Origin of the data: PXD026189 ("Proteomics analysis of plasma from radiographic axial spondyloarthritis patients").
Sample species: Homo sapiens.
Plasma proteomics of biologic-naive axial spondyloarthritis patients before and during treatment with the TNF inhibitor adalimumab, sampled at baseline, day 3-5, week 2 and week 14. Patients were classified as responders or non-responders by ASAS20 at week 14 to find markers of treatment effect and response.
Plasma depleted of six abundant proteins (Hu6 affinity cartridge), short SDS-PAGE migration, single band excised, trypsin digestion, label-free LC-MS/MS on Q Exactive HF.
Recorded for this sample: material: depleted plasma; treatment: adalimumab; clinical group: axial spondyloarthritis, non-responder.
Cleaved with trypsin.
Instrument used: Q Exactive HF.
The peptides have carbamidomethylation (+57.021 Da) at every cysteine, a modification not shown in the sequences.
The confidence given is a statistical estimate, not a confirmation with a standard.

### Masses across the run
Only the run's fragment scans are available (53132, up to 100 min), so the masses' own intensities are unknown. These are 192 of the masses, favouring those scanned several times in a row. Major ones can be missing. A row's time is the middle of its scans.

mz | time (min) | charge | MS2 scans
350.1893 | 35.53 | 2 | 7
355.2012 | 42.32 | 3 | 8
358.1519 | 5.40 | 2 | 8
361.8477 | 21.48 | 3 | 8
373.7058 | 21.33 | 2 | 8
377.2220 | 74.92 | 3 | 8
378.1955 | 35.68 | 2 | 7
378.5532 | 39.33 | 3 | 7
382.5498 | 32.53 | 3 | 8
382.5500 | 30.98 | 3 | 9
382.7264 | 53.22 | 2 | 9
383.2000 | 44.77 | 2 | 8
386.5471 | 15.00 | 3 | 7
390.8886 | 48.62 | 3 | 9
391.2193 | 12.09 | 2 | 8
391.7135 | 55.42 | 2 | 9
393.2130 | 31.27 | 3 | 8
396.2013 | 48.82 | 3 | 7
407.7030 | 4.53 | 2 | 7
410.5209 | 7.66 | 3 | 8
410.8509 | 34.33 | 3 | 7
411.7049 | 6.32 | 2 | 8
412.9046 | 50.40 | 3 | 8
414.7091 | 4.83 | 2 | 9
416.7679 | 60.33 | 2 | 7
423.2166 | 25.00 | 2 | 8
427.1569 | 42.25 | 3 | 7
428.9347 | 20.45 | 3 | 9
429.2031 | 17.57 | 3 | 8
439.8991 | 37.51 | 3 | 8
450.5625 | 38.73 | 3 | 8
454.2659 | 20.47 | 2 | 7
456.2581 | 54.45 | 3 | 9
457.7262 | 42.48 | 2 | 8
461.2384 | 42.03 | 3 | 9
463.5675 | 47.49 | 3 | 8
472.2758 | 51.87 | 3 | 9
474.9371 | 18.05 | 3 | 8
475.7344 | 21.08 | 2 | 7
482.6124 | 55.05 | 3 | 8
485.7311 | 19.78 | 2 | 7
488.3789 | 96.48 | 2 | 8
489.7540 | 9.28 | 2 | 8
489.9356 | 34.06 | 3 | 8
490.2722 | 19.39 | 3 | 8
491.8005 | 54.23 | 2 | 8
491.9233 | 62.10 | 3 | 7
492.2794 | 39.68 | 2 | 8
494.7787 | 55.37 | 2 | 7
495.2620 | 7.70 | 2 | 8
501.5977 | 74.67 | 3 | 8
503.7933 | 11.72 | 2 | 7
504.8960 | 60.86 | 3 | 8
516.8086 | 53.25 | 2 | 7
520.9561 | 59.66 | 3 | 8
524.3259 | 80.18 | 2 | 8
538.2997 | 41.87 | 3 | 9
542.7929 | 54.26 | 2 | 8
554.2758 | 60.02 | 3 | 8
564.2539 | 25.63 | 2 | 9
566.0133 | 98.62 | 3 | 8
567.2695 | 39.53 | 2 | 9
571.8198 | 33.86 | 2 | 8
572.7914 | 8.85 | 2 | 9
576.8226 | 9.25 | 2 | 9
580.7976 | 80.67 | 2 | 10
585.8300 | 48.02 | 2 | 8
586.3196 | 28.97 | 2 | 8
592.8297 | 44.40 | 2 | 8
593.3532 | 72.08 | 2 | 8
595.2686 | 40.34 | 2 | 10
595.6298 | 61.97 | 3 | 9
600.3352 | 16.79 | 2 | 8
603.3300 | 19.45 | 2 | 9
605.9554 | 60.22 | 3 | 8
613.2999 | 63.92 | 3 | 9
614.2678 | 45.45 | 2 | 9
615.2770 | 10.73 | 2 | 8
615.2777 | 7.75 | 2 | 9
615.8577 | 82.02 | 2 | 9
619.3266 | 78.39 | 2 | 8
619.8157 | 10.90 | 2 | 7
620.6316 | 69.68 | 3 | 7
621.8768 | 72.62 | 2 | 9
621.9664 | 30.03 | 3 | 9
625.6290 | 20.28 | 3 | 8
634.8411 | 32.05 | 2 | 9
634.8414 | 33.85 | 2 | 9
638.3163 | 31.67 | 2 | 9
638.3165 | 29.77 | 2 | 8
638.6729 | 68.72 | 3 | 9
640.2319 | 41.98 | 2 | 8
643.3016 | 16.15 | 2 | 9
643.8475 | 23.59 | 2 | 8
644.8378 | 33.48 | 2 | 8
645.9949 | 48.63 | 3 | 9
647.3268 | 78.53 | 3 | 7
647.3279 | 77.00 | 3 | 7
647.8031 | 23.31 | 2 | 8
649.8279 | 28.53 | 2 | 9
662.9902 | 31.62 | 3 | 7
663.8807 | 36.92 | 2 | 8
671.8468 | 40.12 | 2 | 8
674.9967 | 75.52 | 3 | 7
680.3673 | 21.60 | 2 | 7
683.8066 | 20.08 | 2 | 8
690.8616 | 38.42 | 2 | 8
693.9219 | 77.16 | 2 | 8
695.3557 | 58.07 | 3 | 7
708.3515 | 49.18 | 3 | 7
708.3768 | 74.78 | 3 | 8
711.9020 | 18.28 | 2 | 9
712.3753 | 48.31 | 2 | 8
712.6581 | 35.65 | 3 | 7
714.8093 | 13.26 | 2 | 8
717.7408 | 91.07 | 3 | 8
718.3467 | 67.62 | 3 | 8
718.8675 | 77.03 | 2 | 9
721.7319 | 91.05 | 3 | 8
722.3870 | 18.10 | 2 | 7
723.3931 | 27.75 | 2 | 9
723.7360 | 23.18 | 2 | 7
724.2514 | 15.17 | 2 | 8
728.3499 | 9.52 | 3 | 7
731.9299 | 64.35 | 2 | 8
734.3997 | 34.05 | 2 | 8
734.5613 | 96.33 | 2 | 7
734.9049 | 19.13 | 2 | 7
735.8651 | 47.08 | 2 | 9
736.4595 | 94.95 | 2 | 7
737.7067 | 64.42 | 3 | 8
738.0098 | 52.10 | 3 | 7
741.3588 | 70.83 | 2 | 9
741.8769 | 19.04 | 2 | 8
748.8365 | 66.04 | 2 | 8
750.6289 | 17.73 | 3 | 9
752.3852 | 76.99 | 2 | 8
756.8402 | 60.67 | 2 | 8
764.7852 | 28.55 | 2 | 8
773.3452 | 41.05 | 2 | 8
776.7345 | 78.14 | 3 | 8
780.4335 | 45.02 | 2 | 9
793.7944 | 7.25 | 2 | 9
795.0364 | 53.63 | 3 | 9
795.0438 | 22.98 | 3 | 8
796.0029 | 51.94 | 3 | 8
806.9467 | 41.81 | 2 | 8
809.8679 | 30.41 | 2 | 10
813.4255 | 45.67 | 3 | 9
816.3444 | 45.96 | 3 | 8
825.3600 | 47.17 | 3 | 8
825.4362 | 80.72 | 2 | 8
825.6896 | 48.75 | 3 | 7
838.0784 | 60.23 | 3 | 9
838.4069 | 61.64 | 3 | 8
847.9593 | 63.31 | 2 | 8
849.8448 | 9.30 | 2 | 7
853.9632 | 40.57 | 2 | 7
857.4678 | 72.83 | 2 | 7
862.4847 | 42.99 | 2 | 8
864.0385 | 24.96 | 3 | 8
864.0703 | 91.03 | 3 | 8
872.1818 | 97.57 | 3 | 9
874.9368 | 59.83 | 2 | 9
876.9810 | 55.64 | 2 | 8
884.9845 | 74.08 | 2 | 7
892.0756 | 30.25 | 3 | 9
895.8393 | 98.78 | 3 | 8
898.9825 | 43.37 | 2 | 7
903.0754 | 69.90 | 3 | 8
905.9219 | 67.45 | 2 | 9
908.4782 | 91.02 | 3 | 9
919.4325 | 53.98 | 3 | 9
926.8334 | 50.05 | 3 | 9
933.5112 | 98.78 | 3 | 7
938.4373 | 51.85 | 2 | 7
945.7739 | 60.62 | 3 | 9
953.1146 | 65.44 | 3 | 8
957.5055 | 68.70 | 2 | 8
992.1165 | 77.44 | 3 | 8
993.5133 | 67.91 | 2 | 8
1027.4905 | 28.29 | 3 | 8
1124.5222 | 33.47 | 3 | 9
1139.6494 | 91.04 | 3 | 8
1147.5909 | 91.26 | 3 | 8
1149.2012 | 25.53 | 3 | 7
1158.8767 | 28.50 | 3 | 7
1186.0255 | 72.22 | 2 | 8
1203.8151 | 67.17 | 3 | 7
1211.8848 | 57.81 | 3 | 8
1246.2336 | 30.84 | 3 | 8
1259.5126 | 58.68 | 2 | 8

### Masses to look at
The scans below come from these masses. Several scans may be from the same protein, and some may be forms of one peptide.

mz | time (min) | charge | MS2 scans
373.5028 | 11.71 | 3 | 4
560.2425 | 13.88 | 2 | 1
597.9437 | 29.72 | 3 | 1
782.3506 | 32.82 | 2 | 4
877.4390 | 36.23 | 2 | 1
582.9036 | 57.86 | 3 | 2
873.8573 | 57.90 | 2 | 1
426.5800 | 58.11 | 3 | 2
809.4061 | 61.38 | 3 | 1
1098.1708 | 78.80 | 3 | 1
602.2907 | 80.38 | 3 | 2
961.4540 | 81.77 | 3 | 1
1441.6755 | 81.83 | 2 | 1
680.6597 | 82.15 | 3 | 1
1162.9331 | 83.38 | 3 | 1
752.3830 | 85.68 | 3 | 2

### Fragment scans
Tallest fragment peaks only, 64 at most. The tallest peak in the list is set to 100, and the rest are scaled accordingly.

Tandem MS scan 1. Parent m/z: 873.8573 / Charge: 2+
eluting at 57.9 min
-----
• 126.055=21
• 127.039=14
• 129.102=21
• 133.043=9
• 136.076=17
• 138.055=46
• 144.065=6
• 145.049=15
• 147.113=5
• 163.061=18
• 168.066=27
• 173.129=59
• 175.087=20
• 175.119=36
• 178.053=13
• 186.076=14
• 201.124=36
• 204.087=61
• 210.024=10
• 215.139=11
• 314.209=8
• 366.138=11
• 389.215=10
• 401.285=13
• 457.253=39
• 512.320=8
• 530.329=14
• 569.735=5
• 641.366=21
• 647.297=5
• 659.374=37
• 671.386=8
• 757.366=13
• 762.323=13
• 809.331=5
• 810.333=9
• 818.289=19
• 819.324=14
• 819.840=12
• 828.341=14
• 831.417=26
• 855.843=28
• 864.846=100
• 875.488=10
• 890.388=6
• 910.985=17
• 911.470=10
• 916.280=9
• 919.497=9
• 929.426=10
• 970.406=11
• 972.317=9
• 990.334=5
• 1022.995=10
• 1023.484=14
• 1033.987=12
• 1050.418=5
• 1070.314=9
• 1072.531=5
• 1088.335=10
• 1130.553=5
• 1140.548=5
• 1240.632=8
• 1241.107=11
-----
What it could be: {"EYCGVPGDGDEELLR, carrying a potassium ion in place of a proton (+37.956 Da) at an undetermined site": 0.90}
Peaks accounted for: 864.846 = parent-H2O++ | 659.374 = y5+ | 175.119 = y1+ | 831.417 = y7+ | 641.366 = y5-H2O+ | 136.076 = Y immonium | 530.329 = y4+ | 757.366 = y6-NH3+ | 401.285 = y3+ | 1088.335 = b10+ | 133.043 = C(cam) immonium | 916.280 = b8+ | 1070.314 = b10-H2O+ | 512.320 = y4-H2O+ | 569.735 = y10++ | 809.331 = y14++

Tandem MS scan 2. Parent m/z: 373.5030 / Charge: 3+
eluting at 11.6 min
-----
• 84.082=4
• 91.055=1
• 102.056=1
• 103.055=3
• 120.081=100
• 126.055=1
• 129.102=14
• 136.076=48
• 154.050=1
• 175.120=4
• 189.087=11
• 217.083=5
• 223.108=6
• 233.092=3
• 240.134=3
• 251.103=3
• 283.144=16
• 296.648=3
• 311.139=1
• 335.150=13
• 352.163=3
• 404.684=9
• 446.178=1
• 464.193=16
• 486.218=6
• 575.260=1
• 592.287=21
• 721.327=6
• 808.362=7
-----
What it could be: {"FYSEKECR": 0.99}
Peaks accounted for: 120.081 = F immonium | 136.076 = Y immonium | 592.287 = y4+ | 283.144 = a2+ | 464.193 = y3+ | 335.150 = y2+ | 189.087 = int(SE-CO) | 404.684 = y6++ | 808.362 = y6+ | 223.108 = int(YS-CO) | 486.218 = y7++ | 721.327 = y5+ | 217.083 = int(SE) | 175.120 = y1+ | 84.082 = K-NH3 immonium | 352.163 = y5-H2O++ | 251.103 = int(YS) | 233.092 = int(YS-H2O) | 296.648 = y4++ | 575.260 = y4-NH3+ | 102.056 = E immonium | 446.178 = y3-H2O+ | 311.139 = b2+

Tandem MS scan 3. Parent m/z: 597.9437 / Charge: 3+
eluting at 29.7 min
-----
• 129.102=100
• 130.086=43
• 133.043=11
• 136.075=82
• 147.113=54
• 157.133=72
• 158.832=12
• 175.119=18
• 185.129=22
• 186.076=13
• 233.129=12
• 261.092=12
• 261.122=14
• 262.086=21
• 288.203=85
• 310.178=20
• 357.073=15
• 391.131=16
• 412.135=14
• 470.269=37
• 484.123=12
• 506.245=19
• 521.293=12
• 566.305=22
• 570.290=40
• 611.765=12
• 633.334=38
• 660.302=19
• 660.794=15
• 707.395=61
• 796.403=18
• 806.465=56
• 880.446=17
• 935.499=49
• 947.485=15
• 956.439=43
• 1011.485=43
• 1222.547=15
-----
What it could be: {"ARIQ(+0.98)YYCHEPYYK": 0.95}
Peaks accounted for: 129.102 = y1-H2O+ | 136.075 = Y immonium | 147.113 = y1+ | 130.086 = y1-NH3+ | 956.439 = b7+ | 570.290 = y4+ | 633.334 = b5+ | 470.269 = b4+ | 310.178 = y2+ | 660.302 = b10++ | 796.403 = b6+ | 1222.547 = b9+ | 611.765 = b9++ | 133.043 = C(cam) immonium

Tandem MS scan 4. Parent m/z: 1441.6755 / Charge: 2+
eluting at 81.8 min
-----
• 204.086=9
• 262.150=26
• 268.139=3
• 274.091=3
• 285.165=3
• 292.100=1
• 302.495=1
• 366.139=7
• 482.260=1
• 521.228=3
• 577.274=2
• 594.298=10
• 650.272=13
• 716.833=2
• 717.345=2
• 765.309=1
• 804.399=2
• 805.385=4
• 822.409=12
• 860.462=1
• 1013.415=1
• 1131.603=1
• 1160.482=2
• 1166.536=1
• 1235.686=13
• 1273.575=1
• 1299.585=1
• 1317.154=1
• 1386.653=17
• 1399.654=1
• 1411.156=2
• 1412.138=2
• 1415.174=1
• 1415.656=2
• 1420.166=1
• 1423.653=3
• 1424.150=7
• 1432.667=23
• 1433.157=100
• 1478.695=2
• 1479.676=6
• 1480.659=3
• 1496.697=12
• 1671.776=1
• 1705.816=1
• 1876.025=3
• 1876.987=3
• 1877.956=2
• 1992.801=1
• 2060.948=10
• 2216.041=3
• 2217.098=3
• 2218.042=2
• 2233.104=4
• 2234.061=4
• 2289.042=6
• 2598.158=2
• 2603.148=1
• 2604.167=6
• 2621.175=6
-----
What it could be: {"QRPPDLDTSSNAVDLLFFTDESGDSR": 0.90}
Peaks accounted for: 1433.157 = parent-NH3++ | 262.150 = y2+ | 1432.667 = parent-H2O++ | 1386.653 = y12+ | 650.272 = y6+ | 822.409 = b7+ | 1496.697 = b14+ | 2060.948 = y19+ | 594.298 = b5+ | 2289.042 = y21+ | 2621.175 = b24+ | 2604.167 = b24-NH3+ | 1479.676 = b14-NH3+ | 2233.104 = b20+ | 805.385 = b15++ | 2216.041 = b20-NH3+ | 268.139 = b2-NH3+ | 285.165 = b2+ | 521.228 = y5+ | 2598.158 = y24+ | 577.274 = b5-NH3+ | 804.399 = b7-H2O+ | 1478.695 = b14-H2O+ | 1160.482 = y10+ | 1299.585 = y24++ | 1013.415 = y9+ | 1273.575 = y11+ | 2603.148 = b24-H2O+ | 1705.816 = b16-NH3+ | 765.309 = y7+ | 1671.776 = y15+

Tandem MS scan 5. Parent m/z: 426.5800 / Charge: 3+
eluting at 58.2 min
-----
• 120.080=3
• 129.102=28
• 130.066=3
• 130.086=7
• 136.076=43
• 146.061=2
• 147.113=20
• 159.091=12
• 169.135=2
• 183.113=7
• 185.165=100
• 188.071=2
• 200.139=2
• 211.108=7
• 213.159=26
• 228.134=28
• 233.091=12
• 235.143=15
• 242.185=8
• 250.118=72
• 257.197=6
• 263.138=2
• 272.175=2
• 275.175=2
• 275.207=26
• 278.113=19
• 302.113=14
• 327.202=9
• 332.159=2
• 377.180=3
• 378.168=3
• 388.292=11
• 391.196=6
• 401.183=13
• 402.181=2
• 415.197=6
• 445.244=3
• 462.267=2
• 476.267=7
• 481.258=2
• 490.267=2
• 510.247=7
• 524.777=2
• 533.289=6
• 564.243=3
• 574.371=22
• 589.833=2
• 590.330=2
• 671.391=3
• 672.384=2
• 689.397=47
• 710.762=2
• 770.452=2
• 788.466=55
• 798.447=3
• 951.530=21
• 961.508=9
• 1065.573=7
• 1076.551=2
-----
What it could be: {"VLNYVDWIKK": 0.99}
Peaks accounted for: 185.165 = a2+ | 250.118 = int(NY-CO) | 788.466 = y6+ | 689.397 = y5+ | 136.076 = Y immonium | 129.102 = y1-H2O+ | 228.134 = int(LN) | 213.159 = b2+ | 275.207 = y2+ | 574.371 = y4+ | 951.530 = y7+ | 147.113 = y1+ | 278.113 = int(NY) | 235.143 = int(YV-CO) | 302.113 = int(DW) | 401.183 = int(VDW) | 159.091 = W immonium | 388.292 = y3+ | 327.202 = b3+ | 242.185 = int(IK) | 130.086 = y1-NH3+ | 476.267 = y7++ | 1065.573 = y8+ | 533.289 = y8++ | 257.197 = y2-H2O+ | 391.196 = int(LNY) | 415.197 = int(DWI) | 377.180 = int(NYV) | 378.168 = int(YVD) | 671.391 = y5-H2O+ | 564.243 = int(YVDW) | 200.139 = int(LN-CO) | 462.267 = a4+ | 490.267 = b4+ | 590.330 = y9++ iso1 | 524.777 = y8-NH3++ | 589.833 = y9++ | 263.138 = int(YV) | 770.452 = y6-H2O+

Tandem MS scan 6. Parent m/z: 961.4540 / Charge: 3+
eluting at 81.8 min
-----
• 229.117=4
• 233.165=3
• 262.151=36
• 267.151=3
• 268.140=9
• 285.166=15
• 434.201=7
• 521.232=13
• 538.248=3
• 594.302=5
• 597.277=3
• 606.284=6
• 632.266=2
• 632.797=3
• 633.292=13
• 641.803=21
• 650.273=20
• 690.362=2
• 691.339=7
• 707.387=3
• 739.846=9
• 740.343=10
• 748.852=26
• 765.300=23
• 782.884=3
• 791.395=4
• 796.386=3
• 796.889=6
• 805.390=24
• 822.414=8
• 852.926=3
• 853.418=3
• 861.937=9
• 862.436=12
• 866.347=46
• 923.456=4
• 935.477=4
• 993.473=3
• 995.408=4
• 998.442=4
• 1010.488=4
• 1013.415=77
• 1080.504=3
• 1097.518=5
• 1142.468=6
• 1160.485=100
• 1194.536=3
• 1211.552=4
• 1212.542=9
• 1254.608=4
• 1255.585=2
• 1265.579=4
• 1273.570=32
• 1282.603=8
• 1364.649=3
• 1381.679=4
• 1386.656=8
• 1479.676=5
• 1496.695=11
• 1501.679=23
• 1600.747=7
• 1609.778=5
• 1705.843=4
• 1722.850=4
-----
The same neutral mass as scan 4, in a different charge state and at about the same time. Recurring here: scan 4's y2+, y5+, y6+, y7+, y9+, y10+, y11+ and y12+.
What it could be: {"QRPPDLDTSSNAVDLLFFTDESGDSR": 0.99}
Peaks accounted for: 1160.485 = y10+ | 1013.415 = y9+ | 866.347 = y8+ | 262.151 = y2+ | 1273.570 = y11+ | 748.852 = b14++ | 805.390 = b15++ | 765.300 = y7+ | 1501.679 = y13+ | 641.803 = b12++ | 650.273 = y6+ | 285.166 = b2+ | 521.232 = y5+ | 633.292 = b12-NH3++ | 862.436 = b16++ iso1 | 1496.695 = b14+ | 740.343 = b14-NH3++ | 268.140 = b2-NH3+ | 739.846 = b14-H2O++ | 861.937 = b16++ | 1386.656 = y12+ | 822.414 = b7+ | 1282.603 = b12+ | 691.339 = b13++ | 434.201 = y4+ | 1600.747 = y14+ | 1142.468 = y10-H2O+ | 606.284 = b11++ | 1097.518 = b10+ | 1479.676 = b14-NH3+ | 1609.778 = b15+ | 594.302 = b5+ | 1381.679 = b13+ | 935.477 = b17++ | 995.408 = y9-H2O+ | 1722.850 = b16+ | 1010.488 = b9+ | 1705.843 = b16-NH3+ | 1265.579 = b12-NH3+ | 229.117 = int(DL) | 923.456 = b8+ | 1254.608 = a12+ | 853.418 = b16-NH3++ | 538.248 = int(PPDLD) | 597.277 = b11-H2O++ | 632.797 = b12-H2O++ | 1080.504 = b10-NH3+ | 1194.536 = b11-NH3+ | 796.386 = b15-H2O++ | 707.387 = b6+ | 852.926 = b16-H2O++ | 1364.649 = b13-NH3+ | 690.362 = b6-NH3+ | 632.266 = y6-H2O+

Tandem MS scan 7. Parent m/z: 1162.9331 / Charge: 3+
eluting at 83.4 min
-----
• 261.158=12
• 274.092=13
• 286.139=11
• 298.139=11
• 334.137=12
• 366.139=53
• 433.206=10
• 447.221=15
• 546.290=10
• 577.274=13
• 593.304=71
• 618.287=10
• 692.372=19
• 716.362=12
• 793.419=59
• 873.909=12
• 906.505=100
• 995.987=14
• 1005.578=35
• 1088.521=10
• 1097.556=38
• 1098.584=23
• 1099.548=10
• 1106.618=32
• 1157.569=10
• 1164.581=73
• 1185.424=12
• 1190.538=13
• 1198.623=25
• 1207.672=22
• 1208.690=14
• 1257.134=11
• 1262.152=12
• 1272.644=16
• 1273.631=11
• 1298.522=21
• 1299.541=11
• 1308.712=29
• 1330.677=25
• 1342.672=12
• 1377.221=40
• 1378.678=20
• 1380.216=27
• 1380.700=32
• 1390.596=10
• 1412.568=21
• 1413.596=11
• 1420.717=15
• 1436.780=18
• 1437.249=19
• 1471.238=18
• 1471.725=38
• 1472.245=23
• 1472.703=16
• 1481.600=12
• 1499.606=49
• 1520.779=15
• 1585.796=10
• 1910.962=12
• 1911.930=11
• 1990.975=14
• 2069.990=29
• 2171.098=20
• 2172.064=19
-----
What it could be: {"LFGEVTSPLFPKPYPNN(+0.98)FETTTVITVPTGYR": 0.50, "LFGEVTSPLFPKPYPN(+0.98)NFETTTVITVPTGYR": 0.40}
Peaks accounted for (top candidate): 906.505 = y8+ | 593.304 = y5+ | 793.419 = y7+ | 1377.221 = y24++ | 1005.578 = y9+ | 1106.618 = y10+ | 1308.712 = y12+ | 1198.623 = y21++ | 1207.672 = y11+ | 2171.098 = y19+ | 692.372 = y6+ | 1471.238 = y26++ | 1520.779 = y27++ | 447.221 = b4+ | 1420.717 = y25++ | 334.137 = int(FGE) | 716.362 = b7-H2O+ | 261.158 = b2+ | 1910.962 = y17+ | 286.139 = int(GEV) | 546.290 = b5+ | 433.206 = int(FGEV)

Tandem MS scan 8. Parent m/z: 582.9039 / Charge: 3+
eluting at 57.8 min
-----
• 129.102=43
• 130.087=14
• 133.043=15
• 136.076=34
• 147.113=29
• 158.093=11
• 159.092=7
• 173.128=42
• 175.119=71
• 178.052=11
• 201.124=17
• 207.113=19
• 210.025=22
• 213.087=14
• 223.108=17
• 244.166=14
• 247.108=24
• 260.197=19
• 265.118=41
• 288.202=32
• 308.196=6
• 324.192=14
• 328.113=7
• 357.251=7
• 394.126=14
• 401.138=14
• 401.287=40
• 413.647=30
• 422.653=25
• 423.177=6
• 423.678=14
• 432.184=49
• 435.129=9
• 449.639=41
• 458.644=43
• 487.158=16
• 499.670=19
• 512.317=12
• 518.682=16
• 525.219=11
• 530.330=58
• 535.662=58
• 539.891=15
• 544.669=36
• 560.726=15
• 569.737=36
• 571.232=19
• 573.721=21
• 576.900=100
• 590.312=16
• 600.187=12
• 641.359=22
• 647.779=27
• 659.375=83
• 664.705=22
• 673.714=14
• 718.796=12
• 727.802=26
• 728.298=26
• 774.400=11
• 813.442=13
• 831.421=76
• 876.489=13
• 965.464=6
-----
Same neutral mass as scan 1, at another charge and at about the same time. A modification may sit on another residue here, which would move the fragments between the two sites. The peaks in common include that scan's y1+, y3+, y4+, y5+, y7+ and y10++.
What it could be: {"EYCGVPGDGDEELLR + a calcium ion in place of two protons (+37.947 Da) (site open)": 0.90}
Peaks accounted for: 576.900 = parent-H2O+++ | 659.375 = y5+ | 831.421 = y7+ | 175.119 = y1+ | 530.330 = y4+ | 265.118 = a2+ | 401.287 = y3+ | 569.737 = y10++ | 136.076 = Y immonium | 288.202 = y2+ | 647.779 = y12++ | 728.298 = y13++ iso1 | 727.802 = y13++ | 641.359 = y5-H2O+ | 539.891 = y14+++ | 133.043 = C(cam) immonium | 718.796 = y13-H2O++ | 512.317 = y4-H2O+ | 158.093 = y1-NH3+ | 774.400 = y6+ | 435.129 = b3-H2O+

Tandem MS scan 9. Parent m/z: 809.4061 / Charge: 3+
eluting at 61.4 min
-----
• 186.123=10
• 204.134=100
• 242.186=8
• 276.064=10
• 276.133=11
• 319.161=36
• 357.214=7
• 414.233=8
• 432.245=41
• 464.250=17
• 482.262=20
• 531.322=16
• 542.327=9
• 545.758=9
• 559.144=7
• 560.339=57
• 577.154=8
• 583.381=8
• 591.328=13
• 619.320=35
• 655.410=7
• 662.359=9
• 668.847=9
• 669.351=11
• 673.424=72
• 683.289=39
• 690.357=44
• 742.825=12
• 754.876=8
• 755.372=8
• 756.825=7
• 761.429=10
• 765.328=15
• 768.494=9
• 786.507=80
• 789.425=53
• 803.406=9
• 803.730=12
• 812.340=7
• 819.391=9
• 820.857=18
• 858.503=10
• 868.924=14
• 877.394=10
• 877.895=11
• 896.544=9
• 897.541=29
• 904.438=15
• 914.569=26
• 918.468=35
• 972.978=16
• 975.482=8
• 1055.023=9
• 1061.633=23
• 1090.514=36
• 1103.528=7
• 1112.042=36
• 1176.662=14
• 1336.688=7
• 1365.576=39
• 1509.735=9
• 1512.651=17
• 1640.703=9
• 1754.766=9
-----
What it could be: {"(-17.03)-QLKEHAVEGDCDFQLLKLDGK": 0.99}
Peaks accounted for: 204.134 = y2+ | 786.507 = y7+ | 673.424 = y6+ | 560.339 = y5+ | 789.425 = b7+ | 690.357 = b6+ | 432.245 = y4+ | 1365.576 = b12+ | 683.289 = b12++ | 1090.514 = b10+ | 319.161 = y3+ | 1112.042 = b19++ | 918.468 = b8+ | 619.320 = b5+ | 897.541 = y8-NH3+ | 914.569 = y8+ | 1061.633 = y9+ | 482.262 = b4+ | 820.857 = b14++ | 464.250 = b4-H2O+ | 1512.651 = b13+ | 972.978 = y17++ | 531.322 = y9++ | 904.438 = y16++ | 868.924 = y15++ | 1176.662 = y10+ | 591.328 = a5+ | 803.730 = parent-NH3+++ | 877.895 = b15++ iso1 | 669.351 = y11++ iso1 | 276.133 = int(FQ) | 186.123 = y2-H2O+ | 276.064 = int(DC) | 761.429 = a7+ | 877.394 = b15++ | 545.758 = b10++ | 542.327 = y5-H2O+ | 668.847 = y11++ | 662.359 = a6+ | 803.406 = parent-H2O+++ | 768.494 = y7-H2O+ | 819.391 = y14++ | 1640.703 = b14+ | 975.482 = b9+ | 242.186 = int(LK) | 414.233 = y4-H2O+ | 755.372 = y13++ iso1 | 754.876 = y13++ | 1103.528 = b19-NH3++ | 756.825 = b13++ | 812.340 = b14-NH3++ | 1336.688 = y11+ | 655.410 = y6-H2O+ | 357.214 = int(KLD)

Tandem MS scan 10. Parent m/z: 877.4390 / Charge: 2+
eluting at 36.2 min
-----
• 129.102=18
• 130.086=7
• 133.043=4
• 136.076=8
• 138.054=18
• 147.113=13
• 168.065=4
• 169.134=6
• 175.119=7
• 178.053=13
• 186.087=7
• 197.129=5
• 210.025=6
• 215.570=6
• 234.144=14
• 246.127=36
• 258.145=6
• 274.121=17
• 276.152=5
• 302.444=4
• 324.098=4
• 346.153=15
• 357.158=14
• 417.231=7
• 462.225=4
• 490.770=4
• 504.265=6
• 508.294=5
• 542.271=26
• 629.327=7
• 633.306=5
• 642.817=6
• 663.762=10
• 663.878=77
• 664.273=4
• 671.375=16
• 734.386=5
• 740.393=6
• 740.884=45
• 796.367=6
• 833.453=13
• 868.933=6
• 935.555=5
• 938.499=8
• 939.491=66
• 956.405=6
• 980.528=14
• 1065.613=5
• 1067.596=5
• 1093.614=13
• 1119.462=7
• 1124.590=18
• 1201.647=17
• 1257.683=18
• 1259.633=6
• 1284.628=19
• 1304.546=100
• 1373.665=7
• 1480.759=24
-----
What it could be: {"CLPVCGKPVNPVEQ(+0.98)R": 0.95}
Peaks accounted for: 939.491 = y8+ | 740.884 = y13++ | 246.127 = a2+ | 542.271 = int(PVCGK) | 1480.759 = y13+ | 1284.628 = y11+ | 1124.590 = y10+ | 274.121 = b2+ | 346.153 = int(CGK) | 357.158 = int(PVC) | 175.119 = y1+ | 629.327 = y5+ | 868.933 = parent-NH3++ | 642.817 = y11++ | 1067.596 = y9+ | 133.043 = a1+

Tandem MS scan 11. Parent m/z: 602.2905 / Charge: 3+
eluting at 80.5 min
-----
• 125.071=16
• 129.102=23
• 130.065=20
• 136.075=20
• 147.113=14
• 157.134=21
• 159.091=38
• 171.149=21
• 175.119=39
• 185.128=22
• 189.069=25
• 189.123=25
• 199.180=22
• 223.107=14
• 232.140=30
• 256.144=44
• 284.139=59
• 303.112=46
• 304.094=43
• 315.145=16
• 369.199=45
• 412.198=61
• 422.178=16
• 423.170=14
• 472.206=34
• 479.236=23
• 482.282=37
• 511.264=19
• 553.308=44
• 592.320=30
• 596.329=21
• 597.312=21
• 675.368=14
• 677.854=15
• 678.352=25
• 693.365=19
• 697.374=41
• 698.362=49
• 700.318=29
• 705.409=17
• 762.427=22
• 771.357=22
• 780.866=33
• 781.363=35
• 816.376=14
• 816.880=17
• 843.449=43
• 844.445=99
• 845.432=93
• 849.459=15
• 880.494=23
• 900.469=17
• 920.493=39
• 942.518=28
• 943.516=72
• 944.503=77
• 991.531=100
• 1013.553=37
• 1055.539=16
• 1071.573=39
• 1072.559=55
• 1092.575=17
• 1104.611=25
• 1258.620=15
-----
What it could be: {"MGNFPWQ(+0.98)VFTNIHGR": 0.35, "MGN(+0.98)FPWQVFTNIHGR": 0.35, "MGNFPWQVFTN(+0.98)IHGR": 0.20}
Peaks accounted for (top candidate): 844.445 = y7+ | 943.516 = y8+ | 1072.559 = y9+ | 303.112 = b3+ | 369.199 = y3+ | 697.374 = y6+ | 175.119 = y1+ | 159.091 = W immonium | 482.282 = y4+ | 232.140 = y2+ | 678.352 = y11++ | 189.069 = b2+ | 596.329 = y5+ | 1055.539 = y9-NH3+ | 1258.620 = y10+

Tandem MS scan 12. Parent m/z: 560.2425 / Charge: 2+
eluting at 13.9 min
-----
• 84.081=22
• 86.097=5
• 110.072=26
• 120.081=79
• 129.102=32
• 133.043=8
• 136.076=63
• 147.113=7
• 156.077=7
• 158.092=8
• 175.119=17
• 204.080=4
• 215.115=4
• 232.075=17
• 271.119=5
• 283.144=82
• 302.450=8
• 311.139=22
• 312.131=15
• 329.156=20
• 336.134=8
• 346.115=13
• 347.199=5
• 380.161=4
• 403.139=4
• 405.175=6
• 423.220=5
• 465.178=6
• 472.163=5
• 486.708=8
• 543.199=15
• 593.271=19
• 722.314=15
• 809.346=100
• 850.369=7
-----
What it could be: no peptide assigned

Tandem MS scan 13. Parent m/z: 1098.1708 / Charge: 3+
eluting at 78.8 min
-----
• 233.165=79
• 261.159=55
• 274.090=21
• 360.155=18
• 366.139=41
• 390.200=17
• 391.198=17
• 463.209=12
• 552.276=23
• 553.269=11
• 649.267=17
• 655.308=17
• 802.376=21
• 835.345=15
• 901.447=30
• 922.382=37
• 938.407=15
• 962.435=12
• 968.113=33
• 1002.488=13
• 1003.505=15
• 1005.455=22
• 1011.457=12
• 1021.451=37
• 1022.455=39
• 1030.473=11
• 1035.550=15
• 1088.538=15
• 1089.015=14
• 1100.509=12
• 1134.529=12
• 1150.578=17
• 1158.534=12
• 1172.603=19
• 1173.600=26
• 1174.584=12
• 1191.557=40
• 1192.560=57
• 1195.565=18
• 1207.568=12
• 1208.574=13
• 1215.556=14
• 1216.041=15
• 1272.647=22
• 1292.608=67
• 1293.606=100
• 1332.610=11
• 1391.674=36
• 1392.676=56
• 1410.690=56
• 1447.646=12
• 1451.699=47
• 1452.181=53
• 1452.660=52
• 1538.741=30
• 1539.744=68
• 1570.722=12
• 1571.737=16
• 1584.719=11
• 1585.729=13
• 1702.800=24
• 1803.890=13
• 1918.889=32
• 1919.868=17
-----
What it could be: {"FLEPFDIDDHQ(+0.98)QVHCPYDQLQ(+0.98)IYANGK": 0.20, "FLEPFDIDDHQ(+0.98)QVHCPYDQ(+0.98)LQIYANGK": 0.15, "FLEPFDIDDHQQ(+0.98)VHCPYDQLQ(+0.98)IYANGK": 0.15, "FLEPFDIDDHQQ(+0.98)VHCPYDQ(+0.98)LQIYANGK": 0.15}
Peaks accounted for (top candidate): 233.165 = a2+ | 1410.690 = y12+ | 1392.676 = y12-H2O+ | 261.159 = b2+ | 1452.660 = b23++ | 552.276 = y5+ | 360.155 = int(PFD) | 390.200 = b3+ | 1150.578 = y10+ | 1571.737 = y13+ iso1 | 1035.550 = y9+ | 1216.041 = y20++ | 1585.729 = b13+ | 1011.457 = y25+++ | 1158.534 = y19++ | 1570.722 = y13+

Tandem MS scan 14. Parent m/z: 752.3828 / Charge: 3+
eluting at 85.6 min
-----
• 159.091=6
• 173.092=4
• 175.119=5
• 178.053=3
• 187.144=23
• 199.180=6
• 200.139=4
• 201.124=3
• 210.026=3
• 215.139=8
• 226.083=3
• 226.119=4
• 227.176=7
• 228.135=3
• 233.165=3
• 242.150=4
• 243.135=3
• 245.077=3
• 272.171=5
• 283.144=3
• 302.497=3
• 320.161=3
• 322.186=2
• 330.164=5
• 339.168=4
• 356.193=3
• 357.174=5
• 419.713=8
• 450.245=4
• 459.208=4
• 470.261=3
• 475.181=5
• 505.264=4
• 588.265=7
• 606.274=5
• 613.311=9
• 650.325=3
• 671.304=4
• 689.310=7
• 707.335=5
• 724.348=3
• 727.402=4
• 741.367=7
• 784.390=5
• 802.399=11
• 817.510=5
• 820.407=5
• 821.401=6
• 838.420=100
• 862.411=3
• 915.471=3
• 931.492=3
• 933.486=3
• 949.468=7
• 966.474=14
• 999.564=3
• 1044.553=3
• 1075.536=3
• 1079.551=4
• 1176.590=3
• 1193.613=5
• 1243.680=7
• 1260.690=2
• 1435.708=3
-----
What it could be: {"TLDEFTIIQ(+0.98)NLQPQYQFR": 0.80, "TLDEFTIIQNLQPQYQFR with an M+1 precursor": 0.10, "TLDEFTIIQN(+0.98)LQPQYQFR": 0.05}
Peaks accounted for (top candidate): 838.420 = y6+ | 187.144 = a2+ | 966.474 = y7+ | 802.399 = b7-H2O+ | 613.311 = y4+ | 215.139 = b2+ | 419.713 = y6++ | 227.176 = int(II) | 949.468 = y7-NH3+ | 588.265 = b5-H2O+ | 689.310 = b6-H2O+ | 741.367 = y5+ | 821.401 = y6-NH3+ | 199.180 = int(II-CO) | 820.407 = b7+ | 175.119 = y1+ | 357.174 = int(IQ(+0.98)N) | 606.274 = b5+ | 1193.613 = y9+ | 330.164 = b3+ | 707.335 = b6+ | 450.245 = y3+ | 242.150 = int(LQ) | 226.119 = int(QP) | 1079.551 = y8+ | 200.139 = int(NL-CO) | 459.208 = b4+ | 245.077 = int(DE) | 243.135 = int(IQ(+0.98)) | 915.471 = b8-H2O+ | 356.193 = int(NLQ) | 933.486 = b8+ | 724.348 = y5-NH3+ | 470.261 = int(IIQ(+0.98)N) | 1435.708 = y11+ | 228.135 = int(NL) | 1176.590 = b10+ | 322.186 = y2+

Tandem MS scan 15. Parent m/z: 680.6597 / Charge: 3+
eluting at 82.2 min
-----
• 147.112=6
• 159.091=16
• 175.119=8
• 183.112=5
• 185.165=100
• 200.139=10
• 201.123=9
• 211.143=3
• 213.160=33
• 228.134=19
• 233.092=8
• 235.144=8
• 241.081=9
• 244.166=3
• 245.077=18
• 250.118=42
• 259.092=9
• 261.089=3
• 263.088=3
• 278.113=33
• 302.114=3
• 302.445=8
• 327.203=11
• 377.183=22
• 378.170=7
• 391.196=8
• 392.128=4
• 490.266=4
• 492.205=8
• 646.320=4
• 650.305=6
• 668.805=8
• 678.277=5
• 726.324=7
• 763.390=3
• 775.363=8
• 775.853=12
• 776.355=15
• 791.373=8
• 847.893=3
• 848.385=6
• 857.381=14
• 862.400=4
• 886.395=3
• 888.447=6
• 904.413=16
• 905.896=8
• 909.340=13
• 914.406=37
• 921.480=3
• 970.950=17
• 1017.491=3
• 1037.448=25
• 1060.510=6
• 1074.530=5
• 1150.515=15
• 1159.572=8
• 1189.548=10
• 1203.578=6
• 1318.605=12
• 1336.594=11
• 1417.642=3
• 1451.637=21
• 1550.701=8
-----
Relative to scan 5, the neutral mass is about 762.24 Da heavier. Shared peaks include scan 5's b2+, b3+ and b4+. Moved by the same mass: that scan's y1+ to 909.340 (y7+ here), y2+ to 1037.448 (y8+ here), y3+ to 1150.515 (y9+ here), y4+ to 1336.594 (y10+ here), y5+ to 1451.637 (y11+ here).
What it could be: {"VLNYVDWIKKEMEEED": 0.99}
Peaks accounted for: 185.165 = a2+ | 250.118 = int(NY-CO) | 914.406 = y14++ | 213.160 = b2+ | 278.113 = int(NY) | 1037.448 = y8+ | 377.183 = int(NYV) | 1451.637 = y11+ | 228.134 = int(LN) | 245.077 = y2-H2O+ | 970.950 = y15++ | 159.091 = W immonium | 776.355 = y12++ iso1 | 1150.515 = y9+ | 857.381 = y13++ | 909.340 = y7+ | 1318.605 = y10-H2O+ | 775.853 = y12++ | 1336.594 = y10+ | 327.203 = b3+ | 200.139 = int(LN-CO) | 241.081 = int(EE-H2O) | 259.092 = int(EE) | 492.205 = int(NYVD) | 905.896 = y14-NH3++ | 1550.701 = y12+ | 391.196 = int(LNY) | 668.805 = y10++ | 726.324 = y11++ | 848.385 = y13-H2O++ | 392.128 = y3+ | 490.266 = b4+ | 302.114 = int(DW) | 263.088 = y2+ | 261.089 = int(EM)

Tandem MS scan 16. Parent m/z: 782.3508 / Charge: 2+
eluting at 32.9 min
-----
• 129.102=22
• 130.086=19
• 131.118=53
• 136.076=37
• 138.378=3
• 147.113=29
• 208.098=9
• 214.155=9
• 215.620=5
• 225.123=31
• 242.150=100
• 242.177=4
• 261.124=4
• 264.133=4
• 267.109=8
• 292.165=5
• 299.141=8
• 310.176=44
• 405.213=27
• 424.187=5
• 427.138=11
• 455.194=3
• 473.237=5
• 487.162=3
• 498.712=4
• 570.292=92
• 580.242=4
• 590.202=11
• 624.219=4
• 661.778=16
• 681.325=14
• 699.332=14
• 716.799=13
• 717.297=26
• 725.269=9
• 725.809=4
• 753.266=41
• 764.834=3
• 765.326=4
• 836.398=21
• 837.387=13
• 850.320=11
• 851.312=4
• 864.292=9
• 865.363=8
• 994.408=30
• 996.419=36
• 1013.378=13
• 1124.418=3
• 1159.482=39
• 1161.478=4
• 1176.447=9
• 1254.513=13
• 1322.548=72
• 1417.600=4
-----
Against scan 3, this peptide measures about 228.12 Da lighter. Recurring here: scan 3's y1+, y2+ and y4+. Shifted by that mass: scan 3's b4+ to 242.150 (b2+ here), b5+ to 405.213 (b3+ here), b9+ to 994.408 (b7+ here).
What it could be: {"IQYYCHEPYYK": 0.99}
Peaks accounted for: 242.150 = b2+ | 570.292 = y4+ | 1322.548 = y9+ | 310.176 = y2+ | 1159.482 = y8+ | 136.076 = Y immonium | 996.419 = y7+ | 225.123 = b2-NH3+ | 994.408 = b7+ | 147.113 = y1+ | 405.213 = b3+ | 717.297 = y10-NH3++ | 129.102 = y1-H2O+ | 836.398 = y6+ | 130.086 = y1-NH3+ | 661.778 = y9++ | 681.325 = y5-H2O+ | 699.332 = y5+ | 716.799 = y10-H2O++ | 1254.513 = b9+ | 427.138 = int(CHE) | 590.202 = int(YCHE) | 214.155 = a2+ | 267.109 = int(HE) | 865.363 = b6+ | 473.237 = y3+ | 292.165 = y2-H2O+ | 424.187 = b6-H2O++ | 261.124 = int(PY) | 725.809 = y10++ | 624.219 = int(YYCH) | 580.242 = y8++ | 498.712 = y7++ | 1417.600 = b10+ | 487.162 = int(YYC) | 455.194 = int(QYY)

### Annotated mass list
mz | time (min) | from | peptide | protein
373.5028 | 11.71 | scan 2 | FYSEKECR | AMBP
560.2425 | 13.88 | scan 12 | unknown | -
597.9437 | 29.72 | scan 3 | ARIQ(+0.98)YYCHEPYYK | C1R
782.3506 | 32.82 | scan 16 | IQYYCHEPYYK | C1R
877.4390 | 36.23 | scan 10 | CLPVCGKPVNPVEQ(+0.98)R | C1R
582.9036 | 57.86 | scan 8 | EYCGVPGDGDEELLR + a calcium ion in place of two protons (+37.947 Da) (site open) | AMBP
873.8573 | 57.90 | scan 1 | EYCGVPGDGDEELLR with a potassium ion in place of a proton (+37.956 Da); the site is not settled | AMBP
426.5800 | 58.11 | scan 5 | VLNYVDWIKK | C1R
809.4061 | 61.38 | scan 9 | (-17.03)-QLKEHAVEGDCDFQLLKLDGK | AHSG
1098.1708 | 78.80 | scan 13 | FLEPFDIDDHQ(+0.98)QVHCPYDQLQ(+0.98)IYANGK (only a guess) | C1R, if the peptide is right
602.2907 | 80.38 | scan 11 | MGNFPWQ(+0.98)VFTNIHGR (site uncertain) | C1R
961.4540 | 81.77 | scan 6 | QRPPDLDTSSNAVDLLFFTDESGDSR | C1R
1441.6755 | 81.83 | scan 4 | QRPPDLDTSSNAVDLLFFTDESGDSR | C1R
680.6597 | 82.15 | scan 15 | VLNYVDWIKKEMEEED | C1R
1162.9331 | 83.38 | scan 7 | LFGEVTSPLFPKPYPNN(+0.98)FETTTVITVPTGYR (site uncertain) | C1R
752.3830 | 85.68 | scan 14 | TLDEFTIIQ(+0.98)NLQPQYQFR (modification uncertain) | C1R

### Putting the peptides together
- Scans 1, 2 and 8: 2 peptides of Protein AMBP (AMBP, P02760). These scans cover residues 327-349 of its 352 residues.
- Scans 3, 4, 5, 6, 7, 10, 11, 14, 15 and 16: 9 peptides of Complement C1r subcomponent (C1R, P00736). These scans cover residues 25-55, 271-296, 314-331, 400-412, 447-461, 472-486 and 690-705 of its 705 residues. Scan 13 may belong here too.